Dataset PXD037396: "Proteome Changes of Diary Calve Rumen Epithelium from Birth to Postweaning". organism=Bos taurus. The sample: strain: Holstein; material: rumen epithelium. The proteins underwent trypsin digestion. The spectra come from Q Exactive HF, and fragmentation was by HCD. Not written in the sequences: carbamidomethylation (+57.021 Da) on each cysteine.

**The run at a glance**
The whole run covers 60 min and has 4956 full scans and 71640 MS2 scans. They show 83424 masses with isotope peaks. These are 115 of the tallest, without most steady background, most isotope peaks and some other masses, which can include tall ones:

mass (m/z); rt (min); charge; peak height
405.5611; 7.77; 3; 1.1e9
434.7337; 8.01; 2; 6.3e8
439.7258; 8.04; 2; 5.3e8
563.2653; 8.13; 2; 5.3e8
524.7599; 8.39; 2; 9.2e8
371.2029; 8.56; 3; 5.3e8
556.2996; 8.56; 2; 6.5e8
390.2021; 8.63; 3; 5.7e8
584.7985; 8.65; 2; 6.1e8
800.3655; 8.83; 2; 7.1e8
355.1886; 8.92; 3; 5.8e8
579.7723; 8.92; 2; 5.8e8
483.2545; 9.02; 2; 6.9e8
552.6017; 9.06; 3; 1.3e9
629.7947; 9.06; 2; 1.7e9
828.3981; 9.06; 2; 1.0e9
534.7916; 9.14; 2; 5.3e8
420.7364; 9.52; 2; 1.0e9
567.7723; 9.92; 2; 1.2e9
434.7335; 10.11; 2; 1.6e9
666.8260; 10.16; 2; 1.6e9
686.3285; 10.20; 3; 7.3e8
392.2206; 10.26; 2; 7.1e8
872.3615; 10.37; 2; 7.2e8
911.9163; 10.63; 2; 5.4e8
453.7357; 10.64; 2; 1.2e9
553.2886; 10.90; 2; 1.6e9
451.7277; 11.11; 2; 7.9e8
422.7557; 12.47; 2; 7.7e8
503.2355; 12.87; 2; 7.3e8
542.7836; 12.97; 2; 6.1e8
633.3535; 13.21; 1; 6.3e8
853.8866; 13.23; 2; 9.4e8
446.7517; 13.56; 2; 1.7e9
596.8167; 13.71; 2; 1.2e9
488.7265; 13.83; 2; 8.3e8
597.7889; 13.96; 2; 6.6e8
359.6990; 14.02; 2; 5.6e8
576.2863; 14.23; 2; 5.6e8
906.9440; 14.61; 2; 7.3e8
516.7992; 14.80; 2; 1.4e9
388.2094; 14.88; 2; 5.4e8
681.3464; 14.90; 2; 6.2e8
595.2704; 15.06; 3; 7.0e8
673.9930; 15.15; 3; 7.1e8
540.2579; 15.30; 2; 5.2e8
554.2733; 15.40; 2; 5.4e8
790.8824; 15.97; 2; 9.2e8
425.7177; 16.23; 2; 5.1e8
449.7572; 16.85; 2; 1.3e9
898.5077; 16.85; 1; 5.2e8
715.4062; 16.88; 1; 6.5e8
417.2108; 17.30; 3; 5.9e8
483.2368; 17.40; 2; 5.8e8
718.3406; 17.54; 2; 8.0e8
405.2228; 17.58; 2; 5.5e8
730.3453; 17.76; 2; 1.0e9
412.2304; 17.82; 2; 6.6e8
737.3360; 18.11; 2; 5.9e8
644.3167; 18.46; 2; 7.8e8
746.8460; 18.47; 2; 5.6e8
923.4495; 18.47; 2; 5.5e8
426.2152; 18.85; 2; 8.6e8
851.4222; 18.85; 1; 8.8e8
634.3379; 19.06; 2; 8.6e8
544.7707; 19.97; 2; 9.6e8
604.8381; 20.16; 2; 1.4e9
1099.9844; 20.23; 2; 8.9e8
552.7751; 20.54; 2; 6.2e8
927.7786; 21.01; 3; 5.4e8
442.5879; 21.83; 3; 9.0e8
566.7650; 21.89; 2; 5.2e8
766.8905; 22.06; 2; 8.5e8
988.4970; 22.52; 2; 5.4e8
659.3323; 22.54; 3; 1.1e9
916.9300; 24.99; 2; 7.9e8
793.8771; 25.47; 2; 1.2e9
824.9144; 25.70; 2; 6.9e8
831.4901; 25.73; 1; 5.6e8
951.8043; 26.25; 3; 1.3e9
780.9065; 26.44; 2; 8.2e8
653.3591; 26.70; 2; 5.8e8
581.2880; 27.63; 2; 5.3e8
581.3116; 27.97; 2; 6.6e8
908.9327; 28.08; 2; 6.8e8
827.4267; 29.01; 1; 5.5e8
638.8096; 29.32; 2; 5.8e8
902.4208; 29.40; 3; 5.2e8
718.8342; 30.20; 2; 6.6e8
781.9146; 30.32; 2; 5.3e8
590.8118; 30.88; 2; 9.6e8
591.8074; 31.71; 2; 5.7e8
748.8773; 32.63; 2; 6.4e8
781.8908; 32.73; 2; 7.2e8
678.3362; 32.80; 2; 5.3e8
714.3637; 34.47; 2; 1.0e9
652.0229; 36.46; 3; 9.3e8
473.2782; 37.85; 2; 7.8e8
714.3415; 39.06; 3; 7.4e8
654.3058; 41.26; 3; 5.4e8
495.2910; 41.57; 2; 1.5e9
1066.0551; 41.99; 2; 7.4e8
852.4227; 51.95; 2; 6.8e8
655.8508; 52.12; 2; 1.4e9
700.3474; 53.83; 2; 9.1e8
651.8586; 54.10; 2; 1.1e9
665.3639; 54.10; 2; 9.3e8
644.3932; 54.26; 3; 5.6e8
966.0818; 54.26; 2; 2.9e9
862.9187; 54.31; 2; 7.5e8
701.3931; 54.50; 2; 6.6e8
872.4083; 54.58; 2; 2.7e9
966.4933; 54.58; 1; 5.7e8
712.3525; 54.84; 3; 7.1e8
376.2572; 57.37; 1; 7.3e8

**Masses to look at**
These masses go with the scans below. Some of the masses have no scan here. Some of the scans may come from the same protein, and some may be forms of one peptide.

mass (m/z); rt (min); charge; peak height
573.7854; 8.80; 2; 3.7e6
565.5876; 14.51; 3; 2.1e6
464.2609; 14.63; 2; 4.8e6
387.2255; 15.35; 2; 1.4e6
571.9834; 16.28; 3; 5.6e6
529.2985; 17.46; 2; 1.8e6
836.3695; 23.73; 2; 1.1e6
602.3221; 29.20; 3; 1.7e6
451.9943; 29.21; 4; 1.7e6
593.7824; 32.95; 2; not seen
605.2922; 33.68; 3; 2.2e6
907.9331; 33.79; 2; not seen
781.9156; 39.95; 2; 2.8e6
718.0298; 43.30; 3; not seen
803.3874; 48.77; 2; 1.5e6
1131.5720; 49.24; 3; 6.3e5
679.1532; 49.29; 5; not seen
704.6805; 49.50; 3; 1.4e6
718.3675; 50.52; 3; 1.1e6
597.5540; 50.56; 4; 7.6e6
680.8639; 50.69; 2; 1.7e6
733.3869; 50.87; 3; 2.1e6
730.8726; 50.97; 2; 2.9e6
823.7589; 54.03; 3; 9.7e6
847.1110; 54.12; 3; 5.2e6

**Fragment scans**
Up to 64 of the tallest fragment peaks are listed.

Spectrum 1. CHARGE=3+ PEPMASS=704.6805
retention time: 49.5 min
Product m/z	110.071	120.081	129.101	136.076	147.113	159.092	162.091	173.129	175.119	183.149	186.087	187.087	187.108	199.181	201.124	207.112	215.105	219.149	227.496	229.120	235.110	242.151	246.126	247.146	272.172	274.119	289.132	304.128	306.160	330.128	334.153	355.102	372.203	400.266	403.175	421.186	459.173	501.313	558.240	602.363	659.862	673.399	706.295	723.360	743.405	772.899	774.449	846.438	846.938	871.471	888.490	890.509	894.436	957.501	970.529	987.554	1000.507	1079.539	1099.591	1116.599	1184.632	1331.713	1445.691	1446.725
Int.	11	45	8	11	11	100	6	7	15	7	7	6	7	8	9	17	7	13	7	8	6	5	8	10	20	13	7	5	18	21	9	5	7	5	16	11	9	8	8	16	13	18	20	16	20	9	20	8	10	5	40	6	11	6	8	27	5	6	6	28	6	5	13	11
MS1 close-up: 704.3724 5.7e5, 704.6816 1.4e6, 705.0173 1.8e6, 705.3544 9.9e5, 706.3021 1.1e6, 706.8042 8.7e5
Assigned peaks: imm F = 120.081 | imm W = 159.092 | y1 = 175.119 | int VD-CO = 187.108 | int VE-CO = 201.124 | a2 = 207.112 | int VD = 215.105 | int FV-CO = 219.149 | int VE = 229.120 | b2 = 235.110 | int SW-CO = 246.126 | int FV = 247.146 | y2 = 272.172 | int SW = 274.119 | int WF-CO = 306.160 | int VDD = 330.128 | int WF = 334.153 | y3 = 400.266 | b3-H2O = 403.175 | b3 = 421.186 | int DDVE = 459.173 | y4 = 501.313 | y5 = 602.363 | y6 = 673.399 | y13²⁺ = 723.360 | y14²⁺ = 772.899 | y7 = 774.449 | y15²⁺ = 846.438 | y15²⁺ M+1 = 846.938 | y8-NH3 = 871.471 | y8 = 888.490 | y9-NH3 = 970.529 | y9 = 987.554 | y10 = 1116.599
First choice: FSWFVDDVEVNTATTKPR
Certainty: 99%
Source protein: Ig-like domain-containing protein (A0A3Q1M3L6)

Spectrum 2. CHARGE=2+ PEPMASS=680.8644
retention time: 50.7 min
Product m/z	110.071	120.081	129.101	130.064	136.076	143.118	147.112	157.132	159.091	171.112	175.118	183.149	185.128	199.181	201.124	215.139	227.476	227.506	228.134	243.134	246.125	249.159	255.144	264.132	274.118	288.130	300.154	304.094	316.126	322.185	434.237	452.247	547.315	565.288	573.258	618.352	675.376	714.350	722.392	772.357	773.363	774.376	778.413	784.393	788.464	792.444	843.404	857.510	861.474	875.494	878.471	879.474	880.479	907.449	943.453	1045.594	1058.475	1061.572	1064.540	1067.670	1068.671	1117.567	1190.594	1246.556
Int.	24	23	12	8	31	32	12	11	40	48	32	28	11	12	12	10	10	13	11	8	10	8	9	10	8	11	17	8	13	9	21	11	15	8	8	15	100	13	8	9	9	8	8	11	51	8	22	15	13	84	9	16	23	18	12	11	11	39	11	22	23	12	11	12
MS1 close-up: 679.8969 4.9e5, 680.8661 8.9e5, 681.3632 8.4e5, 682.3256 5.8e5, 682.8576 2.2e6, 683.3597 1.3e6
Assigned peaks: a2 = 143.118 | int AI-CO = 157.132 | imm W = 159.091 | b2 = 171.112 | y1 = 175.118 | int AI = 185.128 | int SL = 201.124 | int LE-CO = 215.139 | int LE = 243.134 | int WS = 274.118 | b3 = 300.154 | int EW = 316.126 | y4 = 434.237 | y5 = 547.315 | b5 = 573.258 | y6 = 618.352 | y7 = 675.376 | y8 = 788.464 | y9 = 875.494 | y10 = 1061.572 | y11 = 1190.594
First choice: GLEWSLGAISTAR
Certainty: 99%
Source protein: Sulfite oxidase, mitochondrial (SUOX, Q3MHX0)

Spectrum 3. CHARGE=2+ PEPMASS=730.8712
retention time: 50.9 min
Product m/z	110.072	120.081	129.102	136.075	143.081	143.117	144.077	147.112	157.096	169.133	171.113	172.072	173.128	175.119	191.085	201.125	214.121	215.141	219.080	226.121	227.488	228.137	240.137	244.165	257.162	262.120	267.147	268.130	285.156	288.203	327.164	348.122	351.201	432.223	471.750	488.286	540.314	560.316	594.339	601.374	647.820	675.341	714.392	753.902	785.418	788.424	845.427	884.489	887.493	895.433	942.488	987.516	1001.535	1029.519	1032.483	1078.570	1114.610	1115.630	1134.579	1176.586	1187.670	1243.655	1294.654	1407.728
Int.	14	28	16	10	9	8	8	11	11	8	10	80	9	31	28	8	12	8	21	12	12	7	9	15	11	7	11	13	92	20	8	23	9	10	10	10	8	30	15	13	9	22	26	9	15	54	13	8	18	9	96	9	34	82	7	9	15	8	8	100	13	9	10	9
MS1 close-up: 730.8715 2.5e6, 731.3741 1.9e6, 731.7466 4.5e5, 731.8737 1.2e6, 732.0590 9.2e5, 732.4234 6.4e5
Assigned peaks: imm F = 120.081 | int GL-CO = 143.117 | a2 = 144.077 | int GL = 171.113 | b2 = 172.072 | y1 = 175.119 | a3 = 257.162 | b3-H2O = 267.147 | b3-NH3 = 268.130 | b3 = 285.156 | y2 = 288.203 | b4 = 432.223 | y8²⁺ = 471.750 | y4 = 488.286 | y5 = 601.374 | y7 = 845.427 | y8 = 942.488 | y9 = 1029.519 | y10 = 1176.586
First choice: NGLFSPDEIAEIR
Certainty: 99%
Source protein: NAD(P)H oxidase (H2O2-forming) (DUOX2, E1BMS3)

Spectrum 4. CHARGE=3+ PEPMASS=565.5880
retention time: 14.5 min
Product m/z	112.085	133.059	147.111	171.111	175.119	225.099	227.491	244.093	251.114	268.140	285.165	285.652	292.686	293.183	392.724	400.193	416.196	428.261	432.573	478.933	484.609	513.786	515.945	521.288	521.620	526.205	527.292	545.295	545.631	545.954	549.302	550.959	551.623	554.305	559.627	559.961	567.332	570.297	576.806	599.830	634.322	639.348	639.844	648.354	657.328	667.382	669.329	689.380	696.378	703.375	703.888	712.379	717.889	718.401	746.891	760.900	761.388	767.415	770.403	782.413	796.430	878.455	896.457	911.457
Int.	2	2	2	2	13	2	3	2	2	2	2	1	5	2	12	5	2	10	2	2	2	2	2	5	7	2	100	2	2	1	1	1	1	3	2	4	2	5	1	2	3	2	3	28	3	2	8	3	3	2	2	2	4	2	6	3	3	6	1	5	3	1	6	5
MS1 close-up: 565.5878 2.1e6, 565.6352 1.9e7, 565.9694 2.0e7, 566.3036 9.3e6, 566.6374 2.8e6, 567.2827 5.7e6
Assigned peaks: imm R-NH3 = 112.085 | y1 = 175.119 | b2 = 225.099 | y5²⁺ = 285.652 | b4 = 526.205 | y5 = 570.297 | y6 = 657.328
First choice: SHWDPETGQSPSNPR
Certainty: 90%
Source protein: NAD(P)H oxidase (H2O2-forming) (DUOX2, E1BMS3)

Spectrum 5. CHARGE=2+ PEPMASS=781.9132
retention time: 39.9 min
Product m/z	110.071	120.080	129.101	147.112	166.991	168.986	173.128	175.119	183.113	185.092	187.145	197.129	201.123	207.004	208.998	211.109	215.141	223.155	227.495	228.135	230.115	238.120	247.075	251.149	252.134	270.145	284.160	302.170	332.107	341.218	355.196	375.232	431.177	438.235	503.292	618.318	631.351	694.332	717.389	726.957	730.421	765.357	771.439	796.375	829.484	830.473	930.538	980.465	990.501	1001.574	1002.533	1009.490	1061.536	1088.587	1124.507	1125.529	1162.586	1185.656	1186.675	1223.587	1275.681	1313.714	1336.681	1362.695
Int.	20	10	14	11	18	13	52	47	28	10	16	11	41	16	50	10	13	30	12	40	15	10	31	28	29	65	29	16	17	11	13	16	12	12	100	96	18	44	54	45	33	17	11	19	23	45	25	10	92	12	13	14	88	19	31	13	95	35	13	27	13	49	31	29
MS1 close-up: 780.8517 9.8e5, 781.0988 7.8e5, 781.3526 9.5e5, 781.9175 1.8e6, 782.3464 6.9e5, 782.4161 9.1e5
Assigned peaks: a2 = 173.128 | y1 = 175.119 | b2-H2O = 183.113 | b2 = 201.123 | b3-H2O = 270.145 | int TSL-H2O = 284.160 | int TSL = 302.170 | y3 = 375.232 | y4 = 503.292 | y5 = 618.318 | y6 = 717.389 | y7 = 830.473 | y8 = 990.501 | y9 = 1061.536 | y10 = 1162.586 | y11 = 1275.681 | y12 = 1362.695
First choice: VTSLTACLVN[+0.9840]QSLR
Certainty: 98%
Source protein: Thy-1 membrane glycoprotein (THY1, F6QMY2)

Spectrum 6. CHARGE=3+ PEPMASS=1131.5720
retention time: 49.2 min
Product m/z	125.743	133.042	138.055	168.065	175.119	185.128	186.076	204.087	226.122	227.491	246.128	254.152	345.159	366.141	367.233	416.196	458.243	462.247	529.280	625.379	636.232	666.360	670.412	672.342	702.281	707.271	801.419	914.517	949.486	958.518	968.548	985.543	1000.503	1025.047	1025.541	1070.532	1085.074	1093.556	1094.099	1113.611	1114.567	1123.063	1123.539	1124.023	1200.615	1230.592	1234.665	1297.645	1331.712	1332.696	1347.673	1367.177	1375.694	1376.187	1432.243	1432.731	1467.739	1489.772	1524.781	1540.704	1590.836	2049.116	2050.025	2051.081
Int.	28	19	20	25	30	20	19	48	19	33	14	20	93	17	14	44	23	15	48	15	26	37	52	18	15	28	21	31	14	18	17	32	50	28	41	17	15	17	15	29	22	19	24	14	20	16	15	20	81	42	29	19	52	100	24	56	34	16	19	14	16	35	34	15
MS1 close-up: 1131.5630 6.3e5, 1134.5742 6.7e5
Assigned peaks: imm C(cam) = 133.042 | y1 = 175.119 | b2 = 185.128 | b3 = 345.159 | int ACLA = 416.196 | b4 = 458.243 | b5 = 529.280 | y5 = 625.379 | y11²⁺ = 666.360 | y8 = 968.548 | y18²⁺ = 1025.047 | y18²⁺ M+1 = 1025.541 | y19-NH3²⁺ = 1085.074 | y19²⁺ = 1093.556 | y10 = 1234.665 | y11 = 1331.712 | y23²⁺ = 1347.673 | y24-H2O²⁺ = 1367.177 | y24²⁺ = 1376.187 | y25²⁺ = 1432.731 | y13 = 1489.772 | y27²⁺ = 1524.781 | y14 = 1590.836 | y18 = 2049.116
First choice: IACLALGTN[+0.9840]EYHPFTLTSAPHEETLSLHIR
Certainty: 65%
Next best: IACLALGTNEYHPFTLTSAPHEETLSLHIR isolated at M+1 (confidence 15%)
Either deamidation, or the instrument picked a heavier isotope.
Source protein: NAD(P)H oxidase (H2O2-forming) (DUOX2, E1BMS3), if the peptide is right

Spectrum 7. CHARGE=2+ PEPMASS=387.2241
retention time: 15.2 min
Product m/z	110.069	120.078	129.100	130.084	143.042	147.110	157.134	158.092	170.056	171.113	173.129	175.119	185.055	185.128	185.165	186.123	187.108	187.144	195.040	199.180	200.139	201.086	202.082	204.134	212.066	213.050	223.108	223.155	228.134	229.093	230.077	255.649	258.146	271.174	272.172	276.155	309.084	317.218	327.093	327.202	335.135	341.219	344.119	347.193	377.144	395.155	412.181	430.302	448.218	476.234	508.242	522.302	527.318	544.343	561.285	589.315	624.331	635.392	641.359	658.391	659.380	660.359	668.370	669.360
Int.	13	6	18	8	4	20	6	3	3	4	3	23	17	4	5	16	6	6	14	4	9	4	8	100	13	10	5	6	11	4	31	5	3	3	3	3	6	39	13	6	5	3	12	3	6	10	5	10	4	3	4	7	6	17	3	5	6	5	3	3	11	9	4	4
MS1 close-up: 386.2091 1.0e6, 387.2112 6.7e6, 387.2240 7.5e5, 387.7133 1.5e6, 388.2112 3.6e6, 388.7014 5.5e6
Assigned peaks: y1 = 147.110 | a2 = 157.134 | b2 = 185.128 | y2-H2O = 258.146 | y2 = 276.155 | y3 = 347.193 | y4 = 476.234 | y5 = 589.315 | y6 = 660.359
First choice: LALEAEK
Certainty: 75%
Next best: ALIEAEK (confidence 15%)
The evidence is split between these peptides.
Source protein: Calcium voltage-gated channel auxiliary subunit alpha2delta 1 (CACNA2D1, A0AAA9TH89), if the peptide is right
Probable second peptide in the scan: DNNLLGK (2+), giving y2 = 204.134 | b2 = 230.077 | y3 = 317.218 | b3 = 344.119 | y4 = 430.302 | y5 = 544.343 | y6 = 658.391

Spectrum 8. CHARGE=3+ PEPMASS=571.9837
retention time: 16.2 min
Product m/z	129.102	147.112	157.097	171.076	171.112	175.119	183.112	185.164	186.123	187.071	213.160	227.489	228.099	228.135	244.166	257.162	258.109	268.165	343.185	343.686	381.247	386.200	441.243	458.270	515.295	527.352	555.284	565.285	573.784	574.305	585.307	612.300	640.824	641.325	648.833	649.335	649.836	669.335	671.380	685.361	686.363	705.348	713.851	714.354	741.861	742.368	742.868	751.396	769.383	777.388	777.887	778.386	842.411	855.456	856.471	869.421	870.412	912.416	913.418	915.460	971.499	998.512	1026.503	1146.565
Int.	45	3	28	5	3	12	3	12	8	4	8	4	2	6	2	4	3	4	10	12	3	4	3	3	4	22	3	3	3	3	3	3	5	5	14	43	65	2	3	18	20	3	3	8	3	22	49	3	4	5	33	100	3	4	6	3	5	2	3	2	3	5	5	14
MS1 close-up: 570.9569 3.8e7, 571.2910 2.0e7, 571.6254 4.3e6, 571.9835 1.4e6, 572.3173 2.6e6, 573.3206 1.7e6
Assigned peaks: y1-H2O = 129.102 | y1 = 147.112 | a2 = 185.164 | b2 = 213.160 | y12²⁺ = 573.784 | y16²⁺ = 751.396 | y12 = 1146.565
First choice: VLVAGKPAESSAVAASEK
Certainty: 60%
Source protein: NADH dehydrogenase [ubiquinone] 1 alpha subcomplex subunit 7 (NDUFA7, Q05752), if the peptide is right

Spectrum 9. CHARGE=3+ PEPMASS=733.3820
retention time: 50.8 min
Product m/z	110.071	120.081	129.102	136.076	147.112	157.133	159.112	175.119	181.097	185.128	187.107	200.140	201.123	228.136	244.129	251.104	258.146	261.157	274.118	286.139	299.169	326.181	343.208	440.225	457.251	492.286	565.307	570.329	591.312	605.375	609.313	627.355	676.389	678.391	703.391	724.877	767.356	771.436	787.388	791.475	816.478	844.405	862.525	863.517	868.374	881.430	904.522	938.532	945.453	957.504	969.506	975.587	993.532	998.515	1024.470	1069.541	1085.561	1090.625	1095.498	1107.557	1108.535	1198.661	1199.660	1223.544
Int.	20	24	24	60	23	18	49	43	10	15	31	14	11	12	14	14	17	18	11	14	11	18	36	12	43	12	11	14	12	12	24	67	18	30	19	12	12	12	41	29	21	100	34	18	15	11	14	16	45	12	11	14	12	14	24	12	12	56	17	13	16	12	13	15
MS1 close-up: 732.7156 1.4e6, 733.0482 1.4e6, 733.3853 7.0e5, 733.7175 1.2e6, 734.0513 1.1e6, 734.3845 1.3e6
Assigned peaks: imm H = 110.071 | imm Y = 136.076 | int AL-CO = 157.133 | a2 = 159.112 | y1 = 175.119 | int AL = 185.128 | b2 = 187.107 | b3 = 258.146 | y3-NH3 = 326.181 | y3 = 343.208 | y4-NH3 = 440.225 | y4 = 457.251 | b6 = 565.307 | y5 = 570.329 | y6 = 627.355 | b7 = 678.391 | y7 = 787.388 | b8 = 791.475 | y8 = 844.405 | y9 = 945.453 | b10 = 975.587 | b11 = 1090.625 | y11 = 1223.544
First choice: SVALGHLLAIDYTGCGINPAR
Certainty: 99%
Source protein: Aquaporin-1 (AQP1, P47865)

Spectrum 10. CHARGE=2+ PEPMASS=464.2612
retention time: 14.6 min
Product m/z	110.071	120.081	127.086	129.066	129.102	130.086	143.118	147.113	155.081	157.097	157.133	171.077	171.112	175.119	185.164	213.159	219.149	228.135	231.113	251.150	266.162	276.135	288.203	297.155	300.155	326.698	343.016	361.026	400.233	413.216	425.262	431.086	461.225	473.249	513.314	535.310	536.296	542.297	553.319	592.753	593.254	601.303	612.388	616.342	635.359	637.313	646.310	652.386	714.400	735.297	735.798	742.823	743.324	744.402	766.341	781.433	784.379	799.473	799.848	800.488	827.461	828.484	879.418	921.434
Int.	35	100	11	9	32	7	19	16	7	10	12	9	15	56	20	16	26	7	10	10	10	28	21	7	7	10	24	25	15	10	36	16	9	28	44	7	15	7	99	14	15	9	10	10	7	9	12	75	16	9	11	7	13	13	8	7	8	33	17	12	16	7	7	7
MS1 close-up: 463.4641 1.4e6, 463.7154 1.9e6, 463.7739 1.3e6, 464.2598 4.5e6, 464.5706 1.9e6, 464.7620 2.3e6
Assigned peaks: imm H = 110.071 | imm F = 120.081 | b2 = 129.066 | y1 = 175.119 | int VQ = 228.135 | int HL = 251.150 | b3 = 276.135 | y2 = 288.203 | y5²⁺ = 326.698 | y6²⁺ = 400.233 | y3 = 425.262 | y4-H2O = 535.310 | y4-NH3 = 536.296 | y4 = 553.319 | y5-NH3 = 635.359 | y5 = 652.386
First choice: GAFVQHLR
Certainty: 99%
Source protein: NAD(P)H oxidase (H2O2-forming) (DUOX2, E1BMS3)

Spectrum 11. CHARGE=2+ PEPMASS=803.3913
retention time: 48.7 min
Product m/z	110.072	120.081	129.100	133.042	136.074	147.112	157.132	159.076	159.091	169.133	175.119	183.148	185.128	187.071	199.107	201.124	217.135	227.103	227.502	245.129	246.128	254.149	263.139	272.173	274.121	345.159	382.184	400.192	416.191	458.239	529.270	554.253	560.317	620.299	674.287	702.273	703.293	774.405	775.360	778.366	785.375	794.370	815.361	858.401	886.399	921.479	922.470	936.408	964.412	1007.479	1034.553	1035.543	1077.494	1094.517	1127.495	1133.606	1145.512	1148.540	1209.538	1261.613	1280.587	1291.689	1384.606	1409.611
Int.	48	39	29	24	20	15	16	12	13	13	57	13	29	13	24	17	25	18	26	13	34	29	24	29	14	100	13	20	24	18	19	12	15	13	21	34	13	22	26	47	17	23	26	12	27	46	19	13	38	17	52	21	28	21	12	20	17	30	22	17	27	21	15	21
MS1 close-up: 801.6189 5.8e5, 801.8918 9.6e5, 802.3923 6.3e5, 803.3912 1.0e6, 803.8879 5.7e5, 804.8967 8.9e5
Assigned peaks: imm H = 110.072 | imm F = 120.081 | imm C(cam) = 133.042 | imm Y = 136.074 | a2 = 157.132 | b2 = 185.128 | y2-H2O = 245.129 | y2 = 263.139 | b3 = 345.159 | y3-H2O = 382.184 | y3 = 400.192 | int ACLA = 416.191 | b4 = 458.239 | b5 = 529.270 | y5-H2O = 674.287 | precursor-H2O²⁺ = 794.370 | y8 = 964.412 | y9 = 1077.494 | y10 = 1148.540 | y11 = 1261.613
First choice: IACLALGTNEYHPF
Certainty: 99%
Source protein: NAD(P)H oxidase (H2O2-forming) (DUOX2, E1BMS3)

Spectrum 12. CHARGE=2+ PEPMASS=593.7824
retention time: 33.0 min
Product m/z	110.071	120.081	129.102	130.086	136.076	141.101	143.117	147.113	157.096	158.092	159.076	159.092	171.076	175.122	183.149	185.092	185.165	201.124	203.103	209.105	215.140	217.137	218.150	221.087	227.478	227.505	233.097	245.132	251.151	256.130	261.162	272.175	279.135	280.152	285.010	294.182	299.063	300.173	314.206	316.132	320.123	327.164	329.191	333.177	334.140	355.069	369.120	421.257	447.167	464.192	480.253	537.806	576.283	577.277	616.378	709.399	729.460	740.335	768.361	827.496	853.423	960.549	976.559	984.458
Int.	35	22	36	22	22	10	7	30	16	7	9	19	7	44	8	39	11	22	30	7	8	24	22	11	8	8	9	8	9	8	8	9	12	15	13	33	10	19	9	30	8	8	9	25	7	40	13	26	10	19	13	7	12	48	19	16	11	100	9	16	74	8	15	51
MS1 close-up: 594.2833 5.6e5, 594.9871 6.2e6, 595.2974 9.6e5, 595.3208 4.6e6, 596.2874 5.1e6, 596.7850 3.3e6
Assigned peaks: imm Y = 136.076 | y1-NH3 = 158.092 | y1 = 175.122 | b2-H2O = 185.092 | b2 = 203.103 | b3-H2O = 316.132 | b3 = 334.140 | y3-NH3 = 447.167 | y3 = 464.192 | y4 = 577.277 | y5 = 740.335 | y6 = 853.423 | y7 = 984.458
First choice: TTMLYICER
Certainty: 99%
Source protein: NAD(P)H oxidase (H2O2-forming) (DUOX2, E1BMS3)

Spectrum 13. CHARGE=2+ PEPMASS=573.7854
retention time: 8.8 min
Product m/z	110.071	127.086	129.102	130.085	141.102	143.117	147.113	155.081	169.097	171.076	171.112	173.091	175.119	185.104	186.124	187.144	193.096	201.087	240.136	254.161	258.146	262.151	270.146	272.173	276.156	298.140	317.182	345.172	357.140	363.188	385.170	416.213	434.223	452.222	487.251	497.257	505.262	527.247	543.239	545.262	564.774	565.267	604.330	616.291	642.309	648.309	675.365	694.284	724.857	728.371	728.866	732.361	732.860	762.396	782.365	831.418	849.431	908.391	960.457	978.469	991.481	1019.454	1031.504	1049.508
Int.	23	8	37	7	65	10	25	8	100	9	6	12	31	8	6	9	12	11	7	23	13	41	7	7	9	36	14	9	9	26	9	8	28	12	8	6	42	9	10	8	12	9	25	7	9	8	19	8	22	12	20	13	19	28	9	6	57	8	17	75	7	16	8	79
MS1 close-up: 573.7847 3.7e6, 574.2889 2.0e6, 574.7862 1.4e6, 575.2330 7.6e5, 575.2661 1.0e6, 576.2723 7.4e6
Assigned peaks: y1-H2O = 129.102 | y1-NH3 = 130.085 | a2 = 141.102 | int AV-CO = 143.117 | y1 = 147.113 | b2 = 169.097 | int AV = 171.112 | int AE-CO = 173.091 | int AE = 201.087 | y2-H2O = 258.146 | a3 = 270.146 | y2 = 276.156 | b3 = 298.140 | y3-H2O = 345.172 | y3 = 363.188 | b4 = 385.170 | y4-H2O = 416.213 | y4 = 434.223 | y5-H2O = 487.251 | y5 = 505.262 | b6 = 543.239 | precursor-H2O²⁺ = 564.774 | precursor-NH3²⁺ = 565.267 | y6 = 604.330 | b7 = 642.309 | y7 = 675.365 | y8 = 762.396 | y9-H2O = 831.418 | y9 = 849.431 | y10-H2O = 960.457 | y10 = 978.469 | y11-H2O = 1031.504 | y11 = 1049.508
First choice: PAESSAVAASEK
Certainty: 99%
Source protein: NADH dehydrogenase [ubiquinone] 1 alpha subcomplex subunit 7 (NDUFA7, Q05752)

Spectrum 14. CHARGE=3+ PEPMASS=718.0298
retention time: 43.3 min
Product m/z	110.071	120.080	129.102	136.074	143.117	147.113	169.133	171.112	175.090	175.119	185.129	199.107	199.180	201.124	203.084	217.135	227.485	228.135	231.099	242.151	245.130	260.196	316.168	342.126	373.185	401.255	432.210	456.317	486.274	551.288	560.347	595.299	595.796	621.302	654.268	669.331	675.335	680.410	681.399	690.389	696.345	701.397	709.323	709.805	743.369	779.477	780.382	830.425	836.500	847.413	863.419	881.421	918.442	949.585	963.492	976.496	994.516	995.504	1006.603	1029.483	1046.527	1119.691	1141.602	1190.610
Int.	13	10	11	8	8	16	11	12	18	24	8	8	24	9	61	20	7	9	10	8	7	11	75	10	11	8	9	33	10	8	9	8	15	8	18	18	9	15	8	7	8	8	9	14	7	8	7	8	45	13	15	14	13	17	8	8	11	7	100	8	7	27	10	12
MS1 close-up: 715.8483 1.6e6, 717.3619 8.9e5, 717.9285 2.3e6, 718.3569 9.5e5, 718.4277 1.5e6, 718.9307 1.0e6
Assigned peaks: imm H = 110.071 | imm F = 120.080 | y1 = 175.119 | b2 = 231.099 | y12²⁺ = 669.331 | y7-NH3 = 780.382
First choice: TEVQIPFPLSENNHVQSGR
Certainty: 60%
Next best: IVTHRAFRCETCGAAFVR isolated at M+1 (confidence 15%)
The evidence is split between these peptides.
Source protein: Squalene monooxygenase (SQLE, A5D9A8), if the peptide is right

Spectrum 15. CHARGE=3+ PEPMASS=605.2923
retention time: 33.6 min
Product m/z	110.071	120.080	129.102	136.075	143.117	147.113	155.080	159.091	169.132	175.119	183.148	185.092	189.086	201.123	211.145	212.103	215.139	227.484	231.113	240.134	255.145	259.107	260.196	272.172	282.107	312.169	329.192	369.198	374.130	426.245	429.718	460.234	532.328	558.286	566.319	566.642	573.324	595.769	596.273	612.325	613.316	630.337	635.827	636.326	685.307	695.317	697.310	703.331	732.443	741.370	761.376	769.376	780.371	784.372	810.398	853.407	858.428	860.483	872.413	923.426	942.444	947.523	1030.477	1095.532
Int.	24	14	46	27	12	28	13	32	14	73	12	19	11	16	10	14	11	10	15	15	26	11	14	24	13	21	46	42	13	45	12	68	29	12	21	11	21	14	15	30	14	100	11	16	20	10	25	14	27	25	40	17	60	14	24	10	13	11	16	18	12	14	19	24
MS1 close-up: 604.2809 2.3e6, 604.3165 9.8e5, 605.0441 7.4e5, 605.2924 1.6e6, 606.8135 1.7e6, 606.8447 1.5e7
Assigned peaks: imm W = 159.091 | y1 = 175.119 | b2-H2O = 240.134 | y2-NH3 = 255.145 | y2 = 272.172 | y3-NH3 = 312.169 | y3 = 329.192 | y4 = 426.245 | y5 = 612.325 | b7 = 685.307 | y6 = 741.370 | b8 = 784.372 | b9-H2O = 853.407 | y7 = 872.413 | b10 = 942.444 | y9 = 1030.477
First choice: KEPASDGVSAMEWPGPR
Certainty: 99%
Source protein: NAD(P)H oxidase (H2O2-forming) (DUOX2, E1BMS3)

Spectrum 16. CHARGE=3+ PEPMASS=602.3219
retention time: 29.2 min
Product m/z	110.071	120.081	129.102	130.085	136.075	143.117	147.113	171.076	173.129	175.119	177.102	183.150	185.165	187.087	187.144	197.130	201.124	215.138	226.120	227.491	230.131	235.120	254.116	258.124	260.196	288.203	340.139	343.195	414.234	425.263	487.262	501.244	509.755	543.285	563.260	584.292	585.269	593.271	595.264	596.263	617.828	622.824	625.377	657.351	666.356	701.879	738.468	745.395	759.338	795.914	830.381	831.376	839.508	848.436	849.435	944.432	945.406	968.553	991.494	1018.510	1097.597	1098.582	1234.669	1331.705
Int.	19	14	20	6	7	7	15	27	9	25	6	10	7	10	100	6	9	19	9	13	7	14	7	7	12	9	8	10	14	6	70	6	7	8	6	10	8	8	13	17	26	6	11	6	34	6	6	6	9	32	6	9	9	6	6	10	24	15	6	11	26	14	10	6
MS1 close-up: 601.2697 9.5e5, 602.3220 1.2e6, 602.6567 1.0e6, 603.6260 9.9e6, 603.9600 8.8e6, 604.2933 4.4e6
Assigned peaks: imm H = 110.071 | int LS-CO = 173.129 | y1 = 175.119 | a2 = 187.144 | b2-H2O = 197.130 | int LS = 201.124 | b2 = 215.138 | int PH = 235.120 | y2 = 288.203 | y3 = 425.263 | y10²⁺ = 617.828 | y5 = 625.377 | y11-H2O²⁺ = 657.351 | y11²⁺ = 666.356 | y12²⁺ = 701.879 | y6 = 738.468 | y13²⁺ = 745.395 | y14²⁺ = 795.914 | y7 = 839.508 | y8 = 968.553 | y9 = 1097.597 | y10 = 1234.669 | y11 = 1331.705
First choice: TLTSAPHEETLSLHIR
Certainty: 99%
Source protein: NAD(P)H oxidase (H2O2-forming) (DUOX2, E1BMS3)

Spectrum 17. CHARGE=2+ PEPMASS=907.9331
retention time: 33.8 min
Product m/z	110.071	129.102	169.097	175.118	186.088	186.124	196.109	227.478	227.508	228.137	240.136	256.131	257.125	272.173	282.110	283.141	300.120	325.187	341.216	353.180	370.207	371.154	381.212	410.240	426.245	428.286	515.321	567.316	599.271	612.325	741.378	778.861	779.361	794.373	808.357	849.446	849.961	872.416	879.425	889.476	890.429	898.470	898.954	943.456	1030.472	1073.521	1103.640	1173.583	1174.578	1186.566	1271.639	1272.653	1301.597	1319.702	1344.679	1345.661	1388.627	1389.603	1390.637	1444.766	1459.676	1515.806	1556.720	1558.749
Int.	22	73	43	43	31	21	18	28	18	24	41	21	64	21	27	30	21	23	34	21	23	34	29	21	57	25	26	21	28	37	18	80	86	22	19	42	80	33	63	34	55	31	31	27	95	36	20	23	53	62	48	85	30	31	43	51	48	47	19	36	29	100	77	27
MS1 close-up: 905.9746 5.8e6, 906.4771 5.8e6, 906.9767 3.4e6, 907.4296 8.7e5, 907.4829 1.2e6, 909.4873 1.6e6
Assigned peaks: y1 = 175.118 | b2-H2O = 240.136 | int PAS = 256.131 | y2 = 272.173 | y4 = 426.245 | y5 = 612.325 | y6 = 741.378 | y15²⁺ = 778.861 | y15²⁺ M+1 = 779.361 | y7 = 872.416 | y8 = 943.456 | y9 = 1030.472 | y11 = 1186.566 | y12 = 1301.597 | b13 = 1388.627 | y14 = 1459.676 | y15 = 1556.720
First choice: KEPASDGVSAMEWPGPR isolated at M+1
Certainty: 99%
Source protein: NAD(P)H oxidase (H2O2-forming) (DUOX2, E1BMS3)

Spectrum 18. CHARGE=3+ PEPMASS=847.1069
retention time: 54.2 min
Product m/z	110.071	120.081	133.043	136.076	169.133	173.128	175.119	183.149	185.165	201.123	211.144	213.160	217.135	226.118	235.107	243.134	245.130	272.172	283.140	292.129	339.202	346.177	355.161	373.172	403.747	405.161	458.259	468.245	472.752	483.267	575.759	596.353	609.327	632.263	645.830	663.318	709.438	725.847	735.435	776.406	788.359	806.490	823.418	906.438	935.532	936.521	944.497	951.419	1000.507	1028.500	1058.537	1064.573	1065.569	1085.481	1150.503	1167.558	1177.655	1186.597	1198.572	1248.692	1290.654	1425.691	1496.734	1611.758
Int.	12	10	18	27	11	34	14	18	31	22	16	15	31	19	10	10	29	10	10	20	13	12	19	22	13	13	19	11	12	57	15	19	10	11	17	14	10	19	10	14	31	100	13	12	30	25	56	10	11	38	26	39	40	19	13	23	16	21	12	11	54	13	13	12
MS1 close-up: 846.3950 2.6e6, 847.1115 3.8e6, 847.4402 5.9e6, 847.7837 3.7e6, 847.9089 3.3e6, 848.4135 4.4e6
Assigned peaks: imm Y = 136.076 | y1 = 175.119 | a2 = 185.165 | b2 = 213.160 | y2 = 272.172 | int PAN = 283.140 | y7²⁺ = 403.747 | y4 = 483.267 | y5 = 596.353 | int PANYAD = 632.263 | y6 = 709.438 | y7 = 806.490 | y8 = 935.532 | b10 = 1000.507 | y9 = 1064.573 | y9 M+1 = 1065.569 | y10 = 1177.655 | y11 = 1248.692
First choice: LVPANYADGVYQALEEPLLPNPR
Certainty: 99%
Source protein: NAD(P)H oxidase (H2O2-forming) (DUOX2, E1BMS3)

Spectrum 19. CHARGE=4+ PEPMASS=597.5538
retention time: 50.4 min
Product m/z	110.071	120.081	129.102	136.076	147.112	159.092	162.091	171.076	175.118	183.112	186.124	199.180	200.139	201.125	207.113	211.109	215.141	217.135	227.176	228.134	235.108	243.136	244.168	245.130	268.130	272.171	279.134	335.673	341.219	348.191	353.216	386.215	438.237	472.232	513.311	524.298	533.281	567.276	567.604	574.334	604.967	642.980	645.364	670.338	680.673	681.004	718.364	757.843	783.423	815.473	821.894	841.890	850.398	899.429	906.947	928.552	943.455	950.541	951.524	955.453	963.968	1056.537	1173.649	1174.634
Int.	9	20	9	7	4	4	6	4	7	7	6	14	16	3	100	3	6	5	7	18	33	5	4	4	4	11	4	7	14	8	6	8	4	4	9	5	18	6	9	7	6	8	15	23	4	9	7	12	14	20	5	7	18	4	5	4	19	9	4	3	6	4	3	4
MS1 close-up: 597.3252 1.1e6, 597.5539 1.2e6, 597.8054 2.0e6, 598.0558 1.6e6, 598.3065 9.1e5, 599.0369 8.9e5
Assigned peaks: imm H = 110.071 | imm F = 120.081 | y1 = 175.118 | int GK = 186.124 | int LL-CO = 199.180 | int LN-CO = 200.139 | a2 = 207.113 | int LL = 227.176 | int LN = 228.134 | b2 = 235.108 | y2 = 272.171 | y5²⁺ = 335.673 | int LLN = 341.219 | b3 = 348.191 | y3 = 386.215 | y7²⁺ = 472.232 | y4 = 533.281 | y14³⁺ = 567.276 | y15³⁺ = 604.967 | y16³⁺ = 642.980 | y5 = 670.338 | y17³⁺ = 680.673 | y17³⁺ M+1 = 681.004 | y18³⁺ = 718.364 | y12²⁺ = 757.843 | y6 = 783.423 | y13²⁺ = 821.894 | y14-NH3²⁺ = 841.890 | y14²⁺ = 850.398 | y15²⁺ = 906.947 | y7 = 943.455 | y16-NH3²⁺ = 955.453 | y16²⁺ = 963.968 | y8 = 1056.537
First choice: SFLLNLGKDDNNLCLHFNPR
Certainty: 99%
Source protein: Galectin-1 (LGALS1, P11116)

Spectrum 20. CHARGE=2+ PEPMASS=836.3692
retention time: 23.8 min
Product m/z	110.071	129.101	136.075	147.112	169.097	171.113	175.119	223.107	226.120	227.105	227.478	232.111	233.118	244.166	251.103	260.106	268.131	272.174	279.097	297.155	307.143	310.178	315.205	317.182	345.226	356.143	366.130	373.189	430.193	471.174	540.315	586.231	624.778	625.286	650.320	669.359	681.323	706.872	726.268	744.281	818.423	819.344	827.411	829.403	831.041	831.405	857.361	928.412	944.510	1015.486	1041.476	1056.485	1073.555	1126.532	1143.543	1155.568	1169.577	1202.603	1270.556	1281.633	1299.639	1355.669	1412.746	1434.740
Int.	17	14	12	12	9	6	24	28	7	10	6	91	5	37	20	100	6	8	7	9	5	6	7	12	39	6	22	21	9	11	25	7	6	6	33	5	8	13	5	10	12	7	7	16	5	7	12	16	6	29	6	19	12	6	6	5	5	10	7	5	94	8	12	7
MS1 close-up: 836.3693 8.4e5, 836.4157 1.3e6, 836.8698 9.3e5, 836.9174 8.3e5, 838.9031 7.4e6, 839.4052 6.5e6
Assigned peaks: y1-H2O = 129.101 | imm Y = 136.075 | y1 = 147.112 | a2 = 223.107 | int PGA = 226.120 | y2 = 244.166 | b2 = 251.103 | int PGAA = 297.155 | y3 = 315.205 | b3 = 366.130 | y6 = 540.315 | y7 = 669.359 | b6-H2O = 726.268 | b6 = 744.281 | y8 = 829.403 | y10 = 1015.486 | y11-NH3 = 1126.532 | y11 = 1143.543
First choice: SYDYQSVCEPGAAPK
Certainty: 99%
Source protein: Calcium voltage-gated channel auxiliary subunit alpha2delta 1 (CACNA2D1, A0AAA9TH89)
Probable second peptide in the scan: CVLPEEDSGELAKPK (2+), giving b2 = 260.106 | b3 = 373.189 | y9 = 944.510 | y10 = 1073.555 | y12 = 1299.639

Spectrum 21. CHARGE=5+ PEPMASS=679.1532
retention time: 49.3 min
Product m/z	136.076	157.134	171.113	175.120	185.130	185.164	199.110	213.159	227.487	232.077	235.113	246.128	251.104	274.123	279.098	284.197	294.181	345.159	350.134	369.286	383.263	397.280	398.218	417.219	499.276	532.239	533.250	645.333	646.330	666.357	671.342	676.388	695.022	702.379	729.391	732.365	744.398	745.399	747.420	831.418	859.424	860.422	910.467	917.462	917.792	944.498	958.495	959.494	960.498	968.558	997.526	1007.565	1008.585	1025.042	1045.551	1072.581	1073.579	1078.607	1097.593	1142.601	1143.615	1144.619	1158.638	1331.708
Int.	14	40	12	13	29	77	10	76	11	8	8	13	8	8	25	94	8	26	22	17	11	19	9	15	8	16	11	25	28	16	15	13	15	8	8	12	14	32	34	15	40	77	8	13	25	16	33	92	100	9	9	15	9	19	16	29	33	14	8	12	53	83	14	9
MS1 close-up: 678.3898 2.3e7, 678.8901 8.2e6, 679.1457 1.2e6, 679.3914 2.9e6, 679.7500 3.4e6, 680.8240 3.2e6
Compared with scan 16, the neutral mass is about 1586.79 Da heavier. Recurring here: that scan's y1, y8, y9, y11, y11²⁺ and y13²⁺.
Assigned peaks: imm Y = 136.076 | a2 = 157.134 | y1 = 175.120 | b2 = 185.130 | b3 = 345.159 | y11²⁺ = 666.357 | y19³⁺ = 729.391 | y13²⁺ = 745.399 | y24³⁺ = 917.462 | y24³⁺ M+1 = 917.792 | y8 = 968.558 | y18²⁺ = 1025.042 | y9 = 1097.593 | y11 = 1331.708
First choice: IACLALGTNEYHPFTLTSAPHEETLSLHIR
Certainty: 90%
Source protein: NAD(P)H oxidase (H2O2-forming) (DUOX2, E1BMS3)
Probable second peptide in the scan: LVAIVDVIDQNR (2+), giving b2 = 213.159 | b3 = 284.197 | b4 = 397.280 | y3 = 417.219 | y5 = 645.333 | y6 = 744.398 | y8 = 958.495

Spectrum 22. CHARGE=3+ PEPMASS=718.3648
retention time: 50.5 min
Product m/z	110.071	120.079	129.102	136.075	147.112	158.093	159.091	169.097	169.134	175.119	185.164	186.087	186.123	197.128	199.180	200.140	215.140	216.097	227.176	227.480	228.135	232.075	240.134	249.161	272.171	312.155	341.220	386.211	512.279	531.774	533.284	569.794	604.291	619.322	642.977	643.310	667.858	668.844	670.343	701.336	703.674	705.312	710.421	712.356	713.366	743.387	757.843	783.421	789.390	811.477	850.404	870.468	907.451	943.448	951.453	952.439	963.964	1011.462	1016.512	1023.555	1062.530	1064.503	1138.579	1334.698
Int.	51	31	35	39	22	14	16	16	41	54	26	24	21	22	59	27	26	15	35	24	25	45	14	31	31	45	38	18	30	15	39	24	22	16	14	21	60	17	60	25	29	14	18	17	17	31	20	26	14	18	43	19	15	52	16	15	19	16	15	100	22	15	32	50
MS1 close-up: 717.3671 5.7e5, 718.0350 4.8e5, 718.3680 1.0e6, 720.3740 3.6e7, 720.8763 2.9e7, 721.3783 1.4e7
Compared with scan 19, the neutral mass is about 234.11 Da lighter. Recurring here: that scan's y4, y5, y6, y7, y12²⁺, y14²⁺, y16²⁺ and y16³⁺.
Assigned peaks: imm H = 110.071 | imm F = 120.079 | y1-NH3 = 158.093 | y1 = 175.119 | a2 = 199.180 | b2 = 227.176 | y2 = 272.171 | b3 = 341.220 | y3 = 386.211 | y4 = 533.284 | y16³⁺ = 642.977 | y16³⁺ M+1 = 643.310 | y5 = 670.343 | precursor-H2O³⁺ = 712.356 | y12²⁺ = 757.843 | y6 = 783.421 | y14²⁺ = 850.404 | y7 = 943.448 | y16²⁺ = 963.964
First choice: LLNLGKDDNNLCLHFNPR
Certainty: 99%
Source protein: Galectin-1 (LGALS1, P11116)

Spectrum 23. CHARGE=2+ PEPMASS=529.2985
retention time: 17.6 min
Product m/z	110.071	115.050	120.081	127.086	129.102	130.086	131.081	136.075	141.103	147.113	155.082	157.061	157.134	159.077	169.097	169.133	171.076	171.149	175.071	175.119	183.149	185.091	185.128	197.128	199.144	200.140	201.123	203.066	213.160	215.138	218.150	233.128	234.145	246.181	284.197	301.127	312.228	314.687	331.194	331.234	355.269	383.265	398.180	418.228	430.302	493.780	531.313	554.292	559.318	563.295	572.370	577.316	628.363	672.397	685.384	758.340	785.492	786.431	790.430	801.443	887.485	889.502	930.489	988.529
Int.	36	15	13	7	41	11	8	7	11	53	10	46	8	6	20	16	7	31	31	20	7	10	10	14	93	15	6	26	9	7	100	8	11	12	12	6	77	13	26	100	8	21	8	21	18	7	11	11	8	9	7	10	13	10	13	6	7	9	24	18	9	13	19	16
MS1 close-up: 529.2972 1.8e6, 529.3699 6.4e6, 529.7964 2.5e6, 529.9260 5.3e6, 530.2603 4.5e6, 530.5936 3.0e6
Assigned peaks: b2 = 115.050 | y1-H2O = 129.102 | y1-NH3 = 130.086 | y1 = 147.113 | y2 = 246.181 | y9 = 785.492
First choice: GGASGGVGAVVVK
Certainty: 85%
Source protein: FOS like 2, AP-1 transcription factor subunit (FOSL2, E1BBZ8)
Probable second peptide in the scan: SDPYHTTTGPLSPSK (3+), giving b2 = 203.066 | y2 = 234.145 | y4 = 418.228 | y5 = 531.313 | y6 = 628.363 | y7 = 685.384 | y8 = 786.431 | y9 = 887.485 | y10 = 988.529

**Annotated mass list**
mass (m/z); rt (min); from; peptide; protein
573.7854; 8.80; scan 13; PAESSAVAASEK; NDUFA7
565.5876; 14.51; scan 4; SHWDPETGQSPSNPR; DUOX2
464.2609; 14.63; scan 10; GAFVQHLR; DUOX2
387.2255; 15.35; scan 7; LALEAEK (uncertain); CACNA2D1, if the peptide is right
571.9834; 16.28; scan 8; VLVAGKPAESSAVAASEK (uncertain); NDUFA7, if the peptide is right
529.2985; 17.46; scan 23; GGASGGVGAVVVK; FOSL2
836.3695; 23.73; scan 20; SYDYQSVCEPGAAPK; CACNA2D1
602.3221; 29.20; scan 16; TLTSAPHEETLSLHIR; DUOX2
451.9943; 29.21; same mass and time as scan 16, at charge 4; TLTSAPHEETLSLHIR; DUOX2
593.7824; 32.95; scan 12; TTMLYICER; DUOX2
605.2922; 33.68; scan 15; KEPASDGVSAMEWPGPR; DUOX2
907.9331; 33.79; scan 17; KEPASDGVSAMEWPGPR isolated at M+1; DUOX2
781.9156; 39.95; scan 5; VTSLTACLVN[+0.9840]QSLR; THY1
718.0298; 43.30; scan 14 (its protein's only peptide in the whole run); TEVQIPFPLSENNHVQSGR (uncertain); SQLE, if the peptide is right (rests on one peptide)
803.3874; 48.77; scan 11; IACLALGTNEYHPF; DUOX2
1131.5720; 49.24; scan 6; IACLALGTN[+0.9840]EYHPFTLTSAPHEETLSLHIR (uncertain); DUOX2, if the peptide is right
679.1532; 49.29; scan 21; IACLALGTNEYHPFTLTSAPHEETLSLHIR; DUOX2
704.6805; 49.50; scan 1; FSWFVDDVEVNTATTKPR; Ig-like domain-containing protein (A0A3Q1M3L6)
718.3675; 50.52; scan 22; LLNLGKDDNNLCLHFNPR; LGALS1
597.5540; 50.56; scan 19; SFLLNLGKDDNNLCLHFNPR; LGALS1
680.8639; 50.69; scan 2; GLEWSLGAISTAR; SUOX
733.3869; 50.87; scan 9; SVALGHLLAIDYTGCGINPAR; AQP1
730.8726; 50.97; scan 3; NGLFSPDEIAEIR; DUOX2
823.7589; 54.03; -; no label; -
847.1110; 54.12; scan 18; LVPANYADGVYQALEEPLLPNPR; DUOX2

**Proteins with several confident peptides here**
- Scans 3, 4, 10, 11, 12, 15, 16, 17, 18 and 21: 9 peptides of NAD(P)H oxidase (H2O2-forming) (DUOX2, E1BMS3). These scans cover residues 60-82, 155-169, 524-536, 640-656, 727-734, 1302-1331 and 1459-1467 of its 1545 residues. Scan 6 may belong here too.
- Scans 19 and 22: 2 peptides of Galectin-1 (LGALS1, P11116). These scans cover residues 30-49 of its 135 residues.